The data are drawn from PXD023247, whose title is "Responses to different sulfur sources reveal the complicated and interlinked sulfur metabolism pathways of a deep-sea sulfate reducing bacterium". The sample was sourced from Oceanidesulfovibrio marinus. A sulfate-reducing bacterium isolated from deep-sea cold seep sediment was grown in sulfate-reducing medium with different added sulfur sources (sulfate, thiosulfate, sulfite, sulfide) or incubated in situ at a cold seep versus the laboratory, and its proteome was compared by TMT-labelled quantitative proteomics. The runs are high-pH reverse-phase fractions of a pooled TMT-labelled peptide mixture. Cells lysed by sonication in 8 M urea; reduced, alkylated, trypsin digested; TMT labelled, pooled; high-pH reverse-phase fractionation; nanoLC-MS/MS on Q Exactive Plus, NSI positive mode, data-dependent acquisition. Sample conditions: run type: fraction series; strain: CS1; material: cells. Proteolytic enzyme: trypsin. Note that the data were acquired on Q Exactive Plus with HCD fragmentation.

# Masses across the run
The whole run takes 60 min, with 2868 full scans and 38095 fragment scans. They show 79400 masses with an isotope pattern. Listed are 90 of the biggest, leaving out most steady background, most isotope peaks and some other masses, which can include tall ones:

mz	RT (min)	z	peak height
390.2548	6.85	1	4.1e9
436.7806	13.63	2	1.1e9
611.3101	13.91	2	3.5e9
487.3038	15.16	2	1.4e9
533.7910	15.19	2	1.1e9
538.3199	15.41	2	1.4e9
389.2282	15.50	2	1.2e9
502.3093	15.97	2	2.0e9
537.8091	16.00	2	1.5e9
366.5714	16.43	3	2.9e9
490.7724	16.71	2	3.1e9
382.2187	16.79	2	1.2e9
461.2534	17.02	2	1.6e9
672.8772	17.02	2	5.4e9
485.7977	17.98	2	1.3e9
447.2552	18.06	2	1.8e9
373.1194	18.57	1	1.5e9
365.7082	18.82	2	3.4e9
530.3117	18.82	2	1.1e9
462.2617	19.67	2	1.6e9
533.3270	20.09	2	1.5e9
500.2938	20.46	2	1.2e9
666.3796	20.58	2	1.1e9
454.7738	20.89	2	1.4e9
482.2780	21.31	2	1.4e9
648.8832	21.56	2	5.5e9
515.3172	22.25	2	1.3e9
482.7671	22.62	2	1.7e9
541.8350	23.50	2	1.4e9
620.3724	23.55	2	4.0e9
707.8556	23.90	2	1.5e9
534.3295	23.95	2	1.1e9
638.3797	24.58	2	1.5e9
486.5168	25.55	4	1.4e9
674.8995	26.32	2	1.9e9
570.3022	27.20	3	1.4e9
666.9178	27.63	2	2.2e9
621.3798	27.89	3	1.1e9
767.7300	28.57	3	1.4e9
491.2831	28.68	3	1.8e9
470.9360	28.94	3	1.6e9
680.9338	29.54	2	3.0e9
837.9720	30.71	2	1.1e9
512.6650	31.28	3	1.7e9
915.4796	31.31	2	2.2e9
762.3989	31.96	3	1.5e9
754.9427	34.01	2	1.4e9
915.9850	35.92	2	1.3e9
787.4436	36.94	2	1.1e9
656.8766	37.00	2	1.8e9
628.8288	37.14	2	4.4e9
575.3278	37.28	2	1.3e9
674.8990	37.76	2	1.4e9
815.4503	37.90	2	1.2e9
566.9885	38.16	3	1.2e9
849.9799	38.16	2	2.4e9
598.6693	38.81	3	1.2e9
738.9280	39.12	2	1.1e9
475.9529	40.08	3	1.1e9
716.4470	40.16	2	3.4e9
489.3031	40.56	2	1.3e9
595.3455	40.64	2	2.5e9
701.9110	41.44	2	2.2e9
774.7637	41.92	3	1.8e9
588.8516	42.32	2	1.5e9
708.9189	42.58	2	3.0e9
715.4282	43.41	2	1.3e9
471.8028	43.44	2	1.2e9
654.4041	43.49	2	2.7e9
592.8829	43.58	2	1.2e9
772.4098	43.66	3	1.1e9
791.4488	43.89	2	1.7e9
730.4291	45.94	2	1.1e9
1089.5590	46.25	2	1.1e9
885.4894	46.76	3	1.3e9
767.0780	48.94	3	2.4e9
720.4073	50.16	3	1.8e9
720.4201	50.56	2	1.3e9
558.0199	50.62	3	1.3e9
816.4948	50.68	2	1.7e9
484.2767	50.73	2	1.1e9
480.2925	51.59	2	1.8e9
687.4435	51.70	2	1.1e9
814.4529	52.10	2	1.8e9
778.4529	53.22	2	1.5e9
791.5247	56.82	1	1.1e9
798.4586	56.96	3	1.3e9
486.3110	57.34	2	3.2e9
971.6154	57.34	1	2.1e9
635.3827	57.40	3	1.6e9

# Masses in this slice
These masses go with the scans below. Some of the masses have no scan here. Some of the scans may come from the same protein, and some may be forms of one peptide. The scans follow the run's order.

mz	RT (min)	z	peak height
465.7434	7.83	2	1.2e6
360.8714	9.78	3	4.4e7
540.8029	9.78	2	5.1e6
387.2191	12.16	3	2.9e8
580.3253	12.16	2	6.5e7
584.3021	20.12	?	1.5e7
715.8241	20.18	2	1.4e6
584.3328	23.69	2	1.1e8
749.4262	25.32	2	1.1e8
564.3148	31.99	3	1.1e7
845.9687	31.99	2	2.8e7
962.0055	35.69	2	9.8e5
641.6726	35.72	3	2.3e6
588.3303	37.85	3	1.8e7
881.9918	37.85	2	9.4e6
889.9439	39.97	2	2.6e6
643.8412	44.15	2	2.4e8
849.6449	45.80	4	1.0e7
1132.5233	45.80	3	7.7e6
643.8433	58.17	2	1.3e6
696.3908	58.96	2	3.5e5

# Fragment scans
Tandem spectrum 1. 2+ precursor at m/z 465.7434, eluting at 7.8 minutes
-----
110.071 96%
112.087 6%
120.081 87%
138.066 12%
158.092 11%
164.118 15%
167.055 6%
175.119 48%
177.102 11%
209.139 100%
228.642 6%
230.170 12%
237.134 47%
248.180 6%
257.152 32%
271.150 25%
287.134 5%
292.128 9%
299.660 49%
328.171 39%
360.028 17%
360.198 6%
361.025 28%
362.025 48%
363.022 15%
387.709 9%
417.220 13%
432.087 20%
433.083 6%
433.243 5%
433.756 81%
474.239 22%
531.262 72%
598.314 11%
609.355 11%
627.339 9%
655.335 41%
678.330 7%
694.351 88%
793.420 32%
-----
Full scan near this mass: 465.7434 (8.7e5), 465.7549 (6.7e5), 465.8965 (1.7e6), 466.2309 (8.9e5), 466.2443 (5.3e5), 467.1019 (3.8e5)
Potential peptides:
1) HVGYAVER (prob. 55%)
2) other (prob. 45%)
From: WD40 repeat domain-containing protein (DQK91_09075, A0A6P1ZGB4), if the peptide is right
Ion assignments: 110.071 -> imm(H), 112.087 -> imm(R-NH3), 158.092 -> y1-NH3+, 175.119 -> y1+, 209.139 -> a2+, 237.134 -> b2+, 287.134 -> y2-NH3+, 292.128 -> int. GYA, 694.351 -> y6+, 793.420 -> y7+

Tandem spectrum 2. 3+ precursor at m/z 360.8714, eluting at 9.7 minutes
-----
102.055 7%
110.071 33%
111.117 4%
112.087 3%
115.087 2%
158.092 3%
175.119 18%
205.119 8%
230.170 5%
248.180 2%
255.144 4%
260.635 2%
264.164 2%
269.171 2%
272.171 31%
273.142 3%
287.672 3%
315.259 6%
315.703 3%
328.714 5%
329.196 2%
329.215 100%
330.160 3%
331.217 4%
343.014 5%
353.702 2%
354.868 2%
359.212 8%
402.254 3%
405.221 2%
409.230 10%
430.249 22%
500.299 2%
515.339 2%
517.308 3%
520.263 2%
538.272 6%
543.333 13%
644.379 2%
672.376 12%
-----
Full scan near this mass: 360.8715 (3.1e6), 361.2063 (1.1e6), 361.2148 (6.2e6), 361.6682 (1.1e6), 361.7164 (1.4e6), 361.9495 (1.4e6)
Potential peptides:
1) [TMT6plex]-EALEHPR (prob. 99%)
From: DNA topoisomerase 1 (topA, A0ABX6NIU0)
Ion assignments: 102.055 -> imm(E), 110.071 -> imm(H), 112.087 -> imm(R-NH3), 158.092 -> y1-NH3+, 175.119 -> y1+, 205.119 -> y3++, 230.170 -> whole tag, 255.144 -> y2-NH3+, 260.635 -> y4-H2O++, 272.171 -> y2+, 331.217 -> a1+, 354.868 -> precursor-H2O+++, 359.212 -> b1+, 402.254 -> a2+, 405.221 -> b5++, 409.230 -> y3+, 430.249 -> b2+, 515.339 -> a3+, 520.263 -> y4-H2O+, 538.272 -> y4+, 543.333 -> b3+, 644.379 -> a4+, 672.376 -> b4+

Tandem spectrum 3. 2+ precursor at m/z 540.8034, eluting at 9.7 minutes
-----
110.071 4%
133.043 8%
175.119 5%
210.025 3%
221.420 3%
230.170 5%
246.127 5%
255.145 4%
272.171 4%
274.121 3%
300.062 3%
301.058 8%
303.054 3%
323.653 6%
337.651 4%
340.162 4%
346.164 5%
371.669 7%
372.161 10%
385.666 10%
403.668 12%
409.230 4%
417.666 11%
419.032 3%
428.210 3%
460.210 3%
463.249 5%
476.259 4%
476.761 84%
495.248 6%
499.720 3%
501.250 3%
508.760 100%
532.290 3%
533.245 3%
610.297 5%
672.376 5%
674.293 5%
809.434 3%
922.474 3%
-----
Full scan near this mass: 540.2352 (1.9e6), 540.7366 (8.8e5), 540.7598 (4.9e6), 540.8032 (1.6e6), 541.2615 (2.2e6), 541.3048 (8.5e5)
The same neutral mass as scan 2, in a different charge state and at about the same time. Recurring here: scan 2's b4+, y1+, y2+ and y3+.
Potential peptides:
1) [TMT6plex]-EALEHPR (prob. 90%)
From: DNA topoisomerase 1 (topA, A0ABX6NIU0)
Ion assignments: 110.071 -> imm(H), 175.119 -> y1+, 230.170 -> whole tag, 255.145 -> y2-NH3+, 272.171 -> y2+, 409.230 -> y3+, 532.290 -> precursor-NH3++, 672.376 -> b4+, 809.434 -> b5+

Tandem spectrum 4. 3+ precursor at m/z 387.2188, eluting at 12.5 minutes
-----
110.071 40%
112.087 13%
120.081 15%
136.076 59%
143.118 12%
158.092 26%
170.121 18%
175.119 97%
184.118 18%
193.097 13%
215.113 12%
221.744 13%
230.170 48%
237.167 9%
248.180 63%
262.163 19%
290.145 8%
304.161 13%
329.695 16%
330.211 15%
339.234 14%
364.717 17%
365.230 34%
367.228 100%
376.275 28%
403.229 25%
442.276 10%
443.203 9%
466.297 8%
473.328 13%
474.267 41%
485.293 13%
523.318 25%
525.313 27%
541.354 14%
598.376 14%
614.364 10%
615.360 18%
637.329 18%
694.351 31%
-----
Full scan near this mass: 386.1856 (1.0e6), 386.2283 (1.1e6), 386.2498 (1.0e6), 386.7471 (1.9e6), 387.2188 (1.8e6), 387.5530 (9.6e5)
Potential peptides:
1) [TMT6plex]-HVGYAVER (prob. 99%)
From: WD40 repeat domain-containing protein (DQK91_09075, A0A6P1ZGB4)
Ion assignments: 110.071 -> imm(H), 112.087 -> imm(R-NH3), 136.076 -> imm(Y), 158.092 -> y1-NH3+, 175.119 -> y1+, 184.118 -> b1++, 230.170 -> whole tag, 262.163 -> b3++, 304.161 -> y2+, 339.234 -> a1+, 367.228 -> b1+, 403.229 -> y3+, 466.297 -> b2+, 474.267 -> y4+, 523.318 -> b3+, 637.329 -> y5+, 694.351 -> y6+

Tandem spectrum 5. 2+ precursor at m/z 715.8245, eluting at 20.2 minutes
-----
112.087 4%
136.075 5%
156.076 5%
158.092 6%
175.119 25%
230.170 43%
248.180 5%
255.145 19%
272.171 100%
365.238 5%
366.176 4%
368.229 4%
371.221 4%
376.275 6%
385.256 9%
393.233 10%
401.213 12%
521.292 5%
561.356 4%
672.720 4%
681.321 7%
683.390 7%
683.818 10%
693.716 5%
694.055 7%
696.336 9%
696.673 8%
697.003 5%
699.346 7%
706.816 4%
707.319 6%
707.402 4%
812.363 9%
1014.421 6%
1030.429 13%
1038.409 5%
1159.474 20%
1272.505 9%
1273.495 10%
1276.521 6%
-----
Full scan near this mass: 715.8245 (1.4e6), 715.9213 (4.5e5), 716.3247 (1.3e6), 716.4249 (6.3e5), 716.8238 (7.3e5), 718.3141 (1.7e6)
Potential peptides:
1) [TMT6plex]-YQC[Carbamidomethyl]MW[Dioxidation]EPR (prob. 90%)
From: WD40 repeat domain-containing protein (DQK91_09075, A0A6P1ZGB4)
Ion assignments: 112.087 -> imm(R-NH3), 136.075 -> imm(Y), 158.092 -> y1-NH3+, 175.119 -> y1+, 230.170 -> whole tag, 255.145 -> y2-NH3+, 272.171 -> y2+, 365.238 -> a1+, 393.233 -> b1+, 401.213 -> y3+, 521.292 -> b2+, 681.321 -> b3+, 706.816 -> precursor-H2O++, 707.319 -> precursor-H2O++ M+1, 812.363 -> b4+, 1030.429 -> b5+, 1038.409 -> y7+, 1159.474 -> b6+

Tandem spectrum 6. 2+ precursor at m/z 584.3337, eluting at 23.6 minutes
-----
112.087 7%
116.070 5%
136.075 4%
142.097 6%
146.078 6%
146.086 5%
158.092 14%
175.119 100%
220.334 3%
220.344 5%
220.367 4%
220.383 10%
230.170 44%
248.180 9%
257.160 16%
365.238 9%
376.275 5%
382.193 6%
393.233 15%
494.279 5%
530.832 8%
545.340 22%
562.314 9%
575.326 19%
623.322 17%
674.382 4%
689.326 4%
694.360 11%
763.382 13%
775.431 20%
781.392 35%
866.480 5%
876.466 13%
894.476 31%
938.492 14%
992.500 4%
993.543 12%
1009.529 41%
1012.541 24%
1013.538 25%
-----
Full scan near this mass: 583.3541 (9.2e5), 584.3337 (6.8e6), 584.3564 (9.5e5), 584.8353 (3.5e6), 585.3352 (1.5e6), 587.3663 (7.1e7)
Potential peptides:
1) [TMT6plex]-YTEASLVR (prob. 99%)
From: DNA topoisomerase 1 (topA, A0ABX6NIU0)
Ion assignments: 112.087 -> imm(R-NH3), 136.075 -> imm(Y), 158.092 -> y1-NH3+, 175.119 -> y1+, 230.170 -> whole tag, 257.160 -> y2-NH3+, 365.238 -> a1+, 393.233 -> b1+, 494.279 -> b2+, 545.340 -> y5+, 575.326 -> precursor-H2O++, 623.322 -> b3+, 674.382 -> y6+, 694.360 -> b4+, 763.382 -> b5-H2O+, 775.431 -> y7+, 781.392 -> b5+, 866.480 -> a6+, 876.466 -> b6-H2O+, 894.476 -> b6+, 993.543 -> b7+

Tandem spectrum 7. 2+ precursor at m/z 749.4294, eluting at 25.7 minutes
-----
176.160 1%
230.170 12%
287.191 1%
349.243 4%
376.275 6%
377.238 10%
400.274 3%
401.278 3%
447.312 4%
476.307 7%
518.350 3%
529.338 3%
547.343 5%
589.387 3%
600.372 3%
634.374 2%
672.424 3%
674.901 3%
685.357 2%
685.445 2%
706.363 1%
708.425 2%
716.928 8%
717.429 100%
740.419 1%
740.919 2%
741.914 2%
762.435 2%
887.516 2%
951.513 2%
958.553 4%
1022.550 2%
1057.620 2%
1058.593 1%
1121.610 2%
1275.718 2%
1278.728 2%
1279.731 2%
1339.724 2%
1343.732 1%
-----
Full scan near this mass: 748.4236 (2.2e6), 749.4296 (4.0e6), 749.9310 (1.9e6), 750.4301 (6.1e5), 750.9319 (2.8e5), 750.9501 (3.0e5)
Potential peptides:
1) [TMT6plex]-FVASQM[Oxidation]AAAK[TMT6plex] (prob. 99%)
From: DNA topoisomerase 1 (topA, A0ABX6NIU0)
Ion assignments: 230.170 -> whole tag, 349.243 -> a1+, 376.275 -> y1+, 377.238 -> b1+, 447.312 -> y2+, 476.307 -> b2+, 518.350 -> y3+, 529.338 -> b3-H2O+, 547.343 -> b3+, 589.387 -> y4+, 634.374 -> b4+, 672.424 -> y5-CH4SO+, 717.429 -> precursor-CH4SO++, 740.419 -> precursor-H2O++, 740.919 -> precursor-NH3++, 762.435 -> b5+, 887.516 -> y7-CH4SO+, 951.513 -> y7+, 958.553 -> y8-CH4SO+, 1022.550 -> y8+, 1057.620 -> y9-CH4SO+, 1121.610 -> y9+

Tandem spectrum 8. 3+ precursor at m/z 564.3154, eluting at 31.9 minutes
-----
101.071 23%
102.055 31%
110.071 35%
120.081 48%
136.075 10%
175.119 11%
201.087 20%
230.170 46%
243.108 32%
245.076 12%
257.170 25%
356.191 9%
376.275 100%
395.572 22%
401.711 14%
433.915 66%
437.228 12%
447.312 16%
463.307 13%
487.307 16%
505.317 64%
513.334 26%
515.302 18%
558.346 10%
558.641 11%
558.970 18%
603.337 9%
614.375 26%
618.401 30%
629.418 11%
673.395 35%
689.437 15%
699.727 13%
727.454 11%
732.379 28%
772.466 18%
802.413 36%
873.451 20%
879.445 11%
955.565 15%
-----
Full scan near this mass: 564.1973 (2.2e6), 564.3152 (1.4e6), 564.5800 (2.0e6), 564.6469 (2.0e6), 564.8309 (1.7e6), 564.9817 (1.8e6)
Potential peptides:
1) [TMT6plex]-IGSADEAEALEK[TMT6plex] (prob. 99%)
From: DNA topoisomerase 1 (topA, A0ABX6NIU0)
Ion assignments: 102.055 -> imm(E), 230.170 -> whole tag, 376.275 -> y1+, 487.307 -> b3+, 505.317 -> y2+, 558.346 -> b4+, 558.641 -> precursor-NH3+++, 618.401 -> y3+, 689.437 -> y4+, 802.413 -> b6+, 873.451 -> b7+
Apparently also in the isolation window: [TMT6plex]-GVEVLLDDRNERPGVK[TMT6plex] (4+, m/z 564.33): 515.302 -> b3+, 629.418 -> y4+, 727.454 -> b5+, 955.565 -> b7+

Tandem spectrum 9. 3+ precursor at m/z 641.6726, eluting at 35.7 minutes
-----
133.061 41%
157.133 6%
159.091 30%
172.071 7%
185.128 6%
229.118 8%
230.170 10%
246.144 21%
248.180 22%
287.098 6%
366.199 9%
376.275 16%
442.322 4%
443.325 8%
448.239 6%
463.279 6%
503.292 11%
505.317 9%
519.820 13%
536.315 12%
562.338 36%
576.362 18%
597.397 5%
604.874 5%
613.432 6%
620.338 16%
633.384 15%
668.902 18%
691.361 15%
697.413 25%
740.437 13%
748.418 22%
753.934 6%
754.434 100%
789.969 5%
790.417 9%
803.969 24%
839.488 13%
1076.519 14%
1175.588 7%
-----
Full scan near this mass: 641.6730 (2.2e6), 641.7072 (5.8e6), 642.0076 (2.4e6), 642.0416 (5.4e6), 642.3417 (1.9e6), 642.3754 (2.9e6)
Potential peptides:
1) [TMT6plex]-W[Dioxidation]TAAVNGDVWGEK[TMT6plex] (prob. 90%)
From: WD40 repeat domain-containing protein (DQK91_09075, A0A6P1ZGB4)
Ion assignments: 159.091 -> imm(W), 230.170 -> whole tag, 287.098 -> int. NGD, 366.199 -> y4-NH3++, 376.275 -> y1+, 448.239 -> b1+, 505.317 -> y2+, 562.338 -> y3+, 691.361 -> b4+, 748.418 -> y4+, 1076.519 -> b8+, 1175.588 -> b9+

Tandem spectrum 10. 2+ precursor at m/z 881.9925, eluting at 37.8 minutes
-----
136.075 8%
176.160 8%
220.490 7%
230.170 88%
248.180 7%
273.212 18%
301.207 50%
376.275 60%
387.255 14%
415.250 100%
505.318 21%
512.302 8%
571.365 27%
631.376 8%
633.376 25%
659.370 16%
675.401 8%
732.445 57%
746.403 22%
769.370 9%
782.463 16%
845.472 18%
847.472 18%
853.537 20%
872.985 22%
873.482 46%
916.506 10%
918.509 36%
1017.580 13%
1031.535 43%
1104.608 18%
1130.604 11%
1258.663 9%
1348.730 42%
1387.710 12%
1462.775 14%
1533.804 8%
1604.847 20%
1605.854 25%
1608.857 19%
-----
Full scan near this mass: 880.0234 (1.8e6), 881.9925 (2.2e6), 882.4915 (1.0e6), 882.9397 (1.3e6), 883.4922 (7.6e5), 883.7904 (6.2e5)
Potential peptides:
1) [TMT6plex]-ANPFSVADVQEK[TMT6plex] (prob. 99%)
From: DNA topoisomerase 1 (topA, A0ABX6NIU0)
Ion assignments: 230.170 -> whole tag, 273.212 -> a1+, 301.207 -> b1+, 376.275 -> y1+, 387.255 -> a2+, 415.250 -> b2+, 505.318 -> y2+, 512.302 -> b3+, 631.376 -> a4+, 633.376 -> y3+, 659.370 -> b4+, 732.445 -> y4+, 746.403 -> b5+, 845.472 -> b6+, 847.472 -> y5+, 872.985 -> precursor-H2O++, 873.482 -> precursor-NH3++, 916.506 -> b7+, 918.509 -> y6+, 1017.580 -> y7+, 1031.535 -> b8+, 1104.608 -> y8+, 1130.604 -> b9+, 1258.663 -> b10+, 1348.730 -> y10+, 1387.710 -> b11+, 1462.775 -> y11+

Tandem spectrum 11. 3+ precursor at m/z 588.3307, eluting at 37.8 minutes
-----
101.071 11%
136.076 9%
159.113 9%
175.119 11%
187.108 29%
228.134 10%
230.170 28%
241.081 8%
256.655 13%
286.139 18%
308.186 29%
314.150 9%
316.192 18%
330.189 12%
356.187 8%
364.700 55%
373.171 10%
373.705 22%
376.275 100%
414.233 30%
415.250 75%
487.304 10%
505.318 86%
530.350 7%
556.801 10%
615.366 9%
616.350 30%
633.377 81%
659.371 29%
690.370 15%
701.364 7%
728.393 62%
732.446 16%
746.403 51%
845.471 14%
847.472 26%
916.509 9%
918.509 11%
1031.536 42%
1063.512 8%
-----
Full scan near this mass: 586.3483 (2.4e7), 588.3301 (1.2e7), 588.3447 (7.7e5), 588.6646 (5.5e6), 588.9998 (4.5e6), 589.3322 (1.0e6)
Same neutral mass as scan 10, at another charge and at about the same time. Shared peaks include that scan's b7+, b8+, y1+, y2+, y3+, y4+, y5+ and y6+.
Potential peptides:
1) [TMT6plex]-ANPFSVADVQEK[TMT6plex] (prob. 99%)
From: DNA topoisomerase 1 (topA, A0ABX6NIU0)
Ion assignments: 101.071 -> imm(Q), 159.113 -> int. SV-CO, 187.108 -> int. SV, 228.134 -> int. VQ, 230.170 -> whole tag, 286.139 -> int. VAD, 308.186 -> y3-H2O++, 373.171 -> int. SVAD, 376.275 -> y1+, 415.250 -> b2+, 487.304 -> y2-H2O+, 505.318 -> y2+, 615.366 -> y3-H2O+, 616.350 -> y3-NH3+, 633.377 -> y3+, 659.371 -> b4+, 728.393 -> b5-H2O+, 732.446 -> y4+, 746.403 -> b5+, 845.471 -> b6+, 847.472 -> y5+, 916.509 -> b7+, 918.509 -> y6+, 1031.536 -> b8+

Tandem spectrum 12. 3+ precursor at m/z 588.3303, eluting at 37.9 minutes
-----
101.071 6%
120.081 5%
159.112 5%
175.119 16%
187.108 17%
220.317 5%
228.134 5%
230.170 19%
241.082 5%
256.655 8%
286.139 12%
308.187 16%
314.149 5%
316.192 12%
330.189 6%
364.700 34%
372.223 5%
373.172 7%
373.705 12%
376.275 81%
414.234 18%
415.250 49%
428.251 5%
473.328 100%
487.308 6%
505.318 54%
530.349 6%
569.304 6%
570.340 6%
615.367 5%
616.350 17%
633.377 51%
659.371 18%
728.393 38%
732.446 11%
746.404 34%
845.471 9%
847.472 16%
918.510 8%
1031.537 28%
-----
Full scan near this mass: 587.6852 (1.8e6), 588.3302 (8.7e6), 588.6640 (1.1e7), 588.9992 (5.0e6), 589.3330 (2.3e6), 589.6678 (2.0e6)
Same precursor as scan 11 and at about the same time. Recurring here: that scan's b6+, b8+, y1+, y2+, y3+, y4+, y5+ and y6+.
Potential peptides:
1) [TMT6plex]-ANPFSVADVQEK[TMT6plex] (prob. 99%)
From: DNA topoisomerase 1 (topA, A0ABX6NIU0)
Ion assignments: 101.071 -> imm(Q), 120.081 -> imm(F), 159.112 -> int. SV-CO, 187.108 -> int. SV, 228.134 -> int. VQ, 230.170 -> whole tag, 286.139 -> int. VAD, 308.187 -> y3-H2O++, 373.172 -> int. SVAD, 376.275 -> y1+, 415.250 -> b2+, 487.308 -> y2-H2O+, 505.318 -> y2+, 615.367 -> y3-H2O+, 616.350 -> y3-NH3+, 633.377 -> y3+, 659.371 -> b4+, 728.393 -> b5-H2O+, 732.446 -> y4+, 746.404 -> b5+, 845.471 -> b6+, 847.472 -> y5+, 918.510 -> y6+, 1031.537 -> b8+

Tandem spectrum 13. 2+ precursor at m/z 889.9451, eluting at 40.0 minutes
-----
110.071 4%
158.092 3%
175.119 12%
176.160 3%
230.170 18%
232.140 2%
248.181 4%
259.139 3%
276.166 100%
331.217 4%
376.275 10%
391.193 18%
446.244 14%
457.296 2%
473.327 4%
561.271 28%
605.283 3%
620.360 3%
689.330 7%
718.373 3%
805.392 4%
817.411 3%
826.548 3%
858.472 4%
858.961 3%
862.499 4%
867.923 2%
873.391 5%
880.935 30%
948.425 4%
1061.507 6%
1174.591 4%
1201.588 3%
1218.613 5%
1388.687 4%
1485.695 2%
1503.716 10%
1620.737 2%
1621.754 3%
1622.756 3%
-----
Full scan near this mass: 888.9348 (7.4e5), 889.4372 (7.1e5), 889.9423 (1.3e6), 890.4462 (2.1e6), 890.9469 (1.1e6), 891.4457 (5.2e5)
Potential peptides:
1) [TMT6plex]-TDDQW[Oxidation]GIIVDDTR (prob. 75%)
2) other (prob. 25%)
From: WD40 repeat domain-containing protein (DQK91_09075, A0A6P1ZGB4), if the peptide is right
Ion assignments: 158.092 -> y1-NH3+, 175.119 -> y1+, 230.170 -> whole tag, 259.139 -> y2-NH3+, 276.166 -> y2+, 331.217 -> b1+, 391.193 -> y3+, 446.244 -> b2+, 561.271 -> b3+, 605.283 -> y5+, 689.330 -> b4+, 718.373 -> y6+, 873.391 -> b5-H2O+, 880.935 -> precursor-H2O++, 948.425 -> b6+, 1061.507 -> b7+, 1174.591 -> b8+, 1201.588 -> y10-NH3+, 1218.613 -> y10+, 1388.687 -> b10+, 1485.695 -> b11-H2O+, 1503.716 -> b11+

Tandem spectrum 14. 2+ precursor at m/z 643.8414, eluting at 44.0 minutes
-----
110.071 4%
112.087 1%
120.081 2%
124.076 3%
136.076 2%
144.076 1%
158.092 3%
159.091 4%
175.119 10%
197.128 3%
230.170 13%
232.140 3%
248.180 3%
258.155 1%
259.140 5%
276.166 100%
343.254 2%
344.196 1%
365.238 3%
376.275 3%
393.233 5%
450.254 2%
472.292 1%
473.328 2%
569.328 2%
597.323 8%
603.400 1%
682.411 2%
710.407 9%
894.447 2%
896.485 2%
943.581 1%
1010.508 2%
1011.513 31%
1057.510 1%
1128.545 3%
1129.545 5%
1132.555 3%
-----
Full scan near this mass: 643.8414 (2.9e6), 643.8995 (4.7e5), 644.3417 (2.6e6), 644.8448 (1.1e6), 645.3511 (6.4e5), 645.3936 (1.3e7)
Potential peptides:
1) [TMT6plex]-YGFIWDTR (prob. 99%)
From: WD40 repeat domain-containing protein (DQK91_09075, A0A6P1ZGB4)
Ion assignments: 112.087 -> imm(R-NH3), 120.081 -> imm(F), 136.076 -> imm(Y), 158.092 -> y1-NH3+, 159.091 -> imm(W), 175.119 -> y1+, 230.170 -> whole tag, 258.155 -> y2-H2O+, 259.140 -> y2-NH3+, 276.166 -> y2+, 365.238 -> a1+, 393.233 -> b1+, 450.254 -> b2+, 569.328 -> a3+, 597.323 -> b3+, 682.411 -> a4+, 710.407 -> b4+, 894.447 -> y7+, 896.485 -> b5+, 1011.513 -> b6+

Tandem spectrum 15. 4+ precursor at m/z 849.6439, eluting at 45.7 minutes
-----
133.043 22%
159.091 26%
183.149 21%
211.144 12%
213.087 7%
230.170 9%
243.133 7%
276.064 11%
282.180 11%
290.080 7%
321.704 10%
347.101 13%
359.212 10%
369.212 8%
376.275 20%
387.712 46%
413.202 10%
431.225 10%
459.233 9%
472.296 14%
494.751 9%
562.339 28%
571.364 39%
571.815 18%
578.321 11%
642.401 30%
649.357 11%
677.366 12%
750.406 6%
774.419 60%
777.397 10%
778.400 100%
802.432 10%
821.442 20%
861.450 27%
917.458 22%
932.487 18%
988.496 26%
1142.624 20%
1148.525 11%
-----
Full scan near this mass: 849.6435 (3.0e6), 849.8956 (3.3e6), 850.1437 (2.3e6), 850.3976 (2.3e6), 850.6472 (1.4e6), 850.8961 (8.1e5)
Potential peptides:
1) [TMT6plex]-EIVAC[Carbamidomethyl]DAC[Carbamidomethyl]SGDC[Carbamidomethyl]EWLEEPIASPDGEK[TMT6plex] (prob. 99%)
From: WD40 repeat domain-containing protein (DQK91_09075, A0A6P1ZGB4)
Ion assignments: 133.043 -> imm(C(cam)), 159.091 -> imm(W), 183.149 -> int. PI-CO, 211.144 -> int. PI, 213.087 -> int. PD, 230.170 -> whole tag, 243.133 -> int. LE, 276.064 -> int. C[Carbamidomethyl]D, 282.180 -> int. PIA, 290.080 -> int. C[Carbamidomethyl]E, 347.101 -> int. AC[Carbamidomethyl]D, 359.212 -> b1+, 369.212 -> int. PIAS, 376.275 -> y1+, 387.712 -> y5++, 431.225 -> y6++, 472.296 -> b2+, 562.339 -> y3+, 571.364 -> b3+, 571.815 -> y9++, 642.401 -> b4+, 677.366 -> y4+, 774.419 -> y5+, 802.432 -> b5+, 861.450 -> y6+, 917.458 -> b6+, 932.487 -> y7+, 988.496 -> b7+, 1142.624 -> y9+, 1148.525 -> b8+

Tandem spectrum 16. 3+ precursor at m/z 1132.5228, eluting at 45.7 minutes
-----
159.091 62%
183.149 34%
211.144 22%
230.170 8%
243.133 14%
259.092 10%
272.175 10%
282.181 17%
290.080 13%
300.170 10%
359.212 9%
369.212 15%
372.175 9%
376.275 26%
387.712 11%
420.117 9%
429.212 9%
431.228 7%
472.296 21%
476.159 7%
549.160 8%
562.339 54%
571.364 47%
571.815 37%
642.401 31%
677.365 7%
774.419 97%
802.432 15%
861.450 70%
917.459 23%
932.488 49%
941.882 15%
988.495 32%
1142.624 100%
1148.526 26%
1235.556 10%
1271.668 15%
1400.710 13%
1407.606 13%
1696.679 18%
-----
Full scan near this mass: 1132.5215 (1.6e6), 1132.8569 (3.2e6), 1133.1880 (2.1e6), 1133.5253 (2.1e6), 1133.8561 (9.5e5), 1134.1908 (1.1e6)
The same neutral mass as scan 15, in a different charge state and at about the same time. Shared peaks include scan 15's y4+, y5+, y5++, y6+, y6++, y7+, y9+ and y9++.
Potential peptides:
1) [TMT6plex]-EIVAC[Carbamidomethyl]DAC[Carbamidomethyl]SGDC[Carbamidomethyl]EWLEEPIASPDGEK[TMT6plex] (prob. 99%)
From: WD40 repeat domain-containing protein (DQK91_09075, A0A6P1ZGB4)
Ion assignments: 159.091 -> imm(W), 183.149 -> int. PI-CO, 211.144 -> int. PI, 230.170 -> whole tag, 243.133 -> int. LE, 259.092 -> int. EE, 272.175 -> int. WL-CO, 282.181 -> int. PIA, 290.080 -> int. C[Carbamidomethyl]E, 300.170 -> int. WL, 359.212 -> b1+, 369.212 -> int. PIAS, 372.175 -> int. LEE, 376.275 -> y1+, 387.712 -> y5++, 420.117 -> int. C[Carbamidomethyl]SGD, 429.212 -> int. EWL, 431.228 -> y6++, 472.296 -> b2+, 476.159 -> int. C[Carbamidomethyl]EW, 562.339 -> y3+, 571.364 -> b3+, 571.815 -> y9++, 642.401 -> b4+, 677.365 -> y4+, 774.419 -> y5+, 802.432 -> b5+, 861.450 -> y6+, 917.459 -> b6+, 932.488 -> y7+, 988.495 -> b7+, 1142.624 -> y9+, 1148.526 -> b8+, 1235.556 -> b9+, 1271.668 -> y10+, 1400.710 -> y11+, 1407.606 -> b11+, 1696.679 -> b13+

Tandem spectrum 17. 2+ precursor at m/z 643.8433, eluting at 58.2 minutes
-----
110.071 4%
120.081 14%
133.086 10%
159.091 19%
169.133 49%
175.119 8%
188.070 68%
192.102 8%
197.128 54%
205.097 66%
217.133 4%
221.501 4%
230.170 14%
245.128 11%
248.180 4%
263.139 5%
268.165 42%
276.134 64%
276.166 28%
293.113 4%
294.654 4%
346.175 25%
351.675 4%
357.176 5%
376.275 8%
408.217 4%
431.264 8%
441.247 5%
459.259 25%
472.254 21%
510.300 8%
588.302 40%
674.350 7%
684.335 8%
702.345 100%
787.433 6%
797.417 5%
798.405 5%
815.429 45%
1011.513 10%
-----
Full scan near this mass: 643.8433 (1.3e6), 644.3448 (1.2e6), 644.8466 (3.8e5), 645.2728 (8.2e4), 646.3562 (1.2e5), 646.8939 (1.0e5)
Same precursor as scan 14, but 14 min later. Recurring here: that scan's b6+, y1+ and y2+.
Potential peptides:
1) [TMT6plex]-YGFIWDTR (prob. 90%)
From: WD40 repeat domain-containing protein (DQK91_09075, A0A6P1ZGB4)
Ion assignments: 120.081 -> imm(F), 159.091 -> imm(W), 175.119 -> y1+, 230.170 -> whole tag, 276.166 -> y2+, 1011.513 -> b6+

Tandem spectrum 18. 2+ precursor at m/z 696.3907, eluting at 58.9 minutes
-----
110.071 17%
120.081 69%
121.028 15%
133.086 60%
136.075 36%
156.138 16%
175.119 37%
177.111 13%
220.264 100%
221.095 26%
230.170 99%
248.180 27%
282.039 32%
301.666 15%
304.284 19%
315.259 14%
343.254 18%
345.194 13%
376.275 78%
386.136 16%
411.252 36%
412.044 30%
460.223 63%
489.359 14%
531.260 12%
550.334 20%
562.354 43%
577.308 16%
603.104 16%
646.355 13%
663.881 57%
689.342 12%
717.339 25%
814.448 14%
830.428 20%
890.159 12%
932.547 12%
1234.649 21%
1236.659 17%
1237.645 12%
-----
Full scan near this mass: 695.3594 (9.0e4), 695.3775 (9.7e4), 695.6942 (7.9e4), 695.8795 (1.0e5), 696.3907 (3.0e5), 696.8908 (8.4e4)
Potential peptides:
1) [TMT6plex]-DDAWIWK[TMT6plex] (prob. 99%)
From: WD40 repeat domain-containing protein (DQK91_09075, A0A6P1ZGB4)
Ion assignments: 230.170 -> whole tag, 345.194 -> b1+, 376.275 -> y1+, 460.223 -> b2+, 531.260 -> b3+, 562.354 -> y2+, 689.342 -> a4+, 717.339 -> b4+, 830.428 -> b5+, 932.547 -> y5+

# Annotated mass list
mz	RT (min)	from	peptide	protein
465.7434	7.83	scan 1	HVGYAVER (uncertain)	WD40 repeat domain-containing protein (A0A6P1ZGB4), if the peptide is right
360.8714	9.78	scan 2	[TMT6plex]-EALEHPR	topA
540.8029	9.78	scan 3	[TMT6plex]-EALEHPR	topA
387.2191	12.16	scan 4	[TMT6plex]-HVGYAVER	WD40 repeat domain-containing protein (A0A6P1ZGB4)
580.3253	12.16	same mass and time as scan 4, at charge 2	[TMT6plex]-HVGYAVER	WD40 repeat domain-containing protein (A0A6P1ZGB4)
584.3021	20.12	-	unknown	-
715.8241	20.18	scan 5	[TMT6plex]-YQC[Carbamidomethyl]MW[Dioxidation]EPR	WD40 repeat domain-containing protein (A0A6P1ZGB4)
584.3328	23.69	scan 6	[TMT6plex]-YTEASLVR	topA
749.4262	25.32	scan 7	[TMT6plex]-FVASQM[Oxidation]AAAK[TMT6plex]	topA
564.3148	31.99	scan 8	[TMT6plex]-IGSADEAEALEK[TMT6plex]	topA
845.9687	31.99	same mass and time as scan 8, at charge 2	[TMT6plex]-IGSADEAEALEK[TMT6plex]	topA
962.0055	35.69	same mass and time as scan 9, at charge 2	[TMT6plex]-W[Dioxidation]TAAVNGDVWGEK[TMT6plex]	WD40 repeat domain-containing protein (A0A6P1ZGB4)
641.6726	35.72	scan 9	[TMT6plex]-W[Dioxidation]TAAVNGDVWGEK[TMT6plex]	WD40 repeat domain-containing protein (A0A6P1ZGB4)
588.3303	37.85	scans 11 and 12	[TMT6plex]-ANPFSVADVQEK[TMT6plex]	topA
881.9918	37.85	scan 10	[TMT6plex]-ANPFSVADVQEK[TMT6plex]	topA
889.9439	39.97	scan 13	[TMT6plex]-TDDQW[Oxidation]GIIVDDTR (uncertain)	WD40 repeat domain-containing protein (A0A6P1ZGB4), if the peptide is right
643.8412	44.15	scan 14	[TMT6plex]-YGFIWDTR	WD40 repeat domain-containing protein (A0A6P1ZGB4)
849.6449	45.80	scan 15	[TMT6plex]-EIVAC[Carbamidomethyl]DAC[Carbamidomethyl]SGDC[Carbamidomethyl]EWLEEPIASPDGEK[TMT6plex]	WD40 repeat domain-containing protein (A0A6P1ZGB4)
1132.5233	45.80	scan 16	[TMT6plex]-EIVAC[Carbamidomethyl]DAC[Carbamidomethyl]SGDC[Carbamidomethyl]EWLEEPIASPDGEK[TMT6plex]	WD40 repeat domain-containing protein (A0A6P1ZGB4)
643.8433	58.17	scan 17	[TMT6plex]-YGFIWDTR	WD40 repeat domain-containing protein (A0A6P1ZGB4)
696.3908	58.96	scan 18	[TMT6plex]-DDAWIWK[TMT6plex]	WD40 repeat domain-containing protein (A0A6P1ZGB4)

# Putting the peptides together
- Scans 2, 3, 6, 7, 8, 10, 11 and 12: 5 peptides of DNA topoisomerase 1 (topA, A0ABX6NIU0). These scans cover residues 120-126, 224-235, 239-250, 384-393 and 461-468 of its 757 residues.
- Scans 4, 5, 9, 14, 15, 16, 17 and 18: 6 peptides of WD40 repeat domain-containing protein (DQK91_09075, A0A6P1ZGB4). These scans cover residues 15-40, 105-112, 232-239, 262-268, 297-309 and 363-370 of its 423 residues. Scans 1 and 13 may belong here too.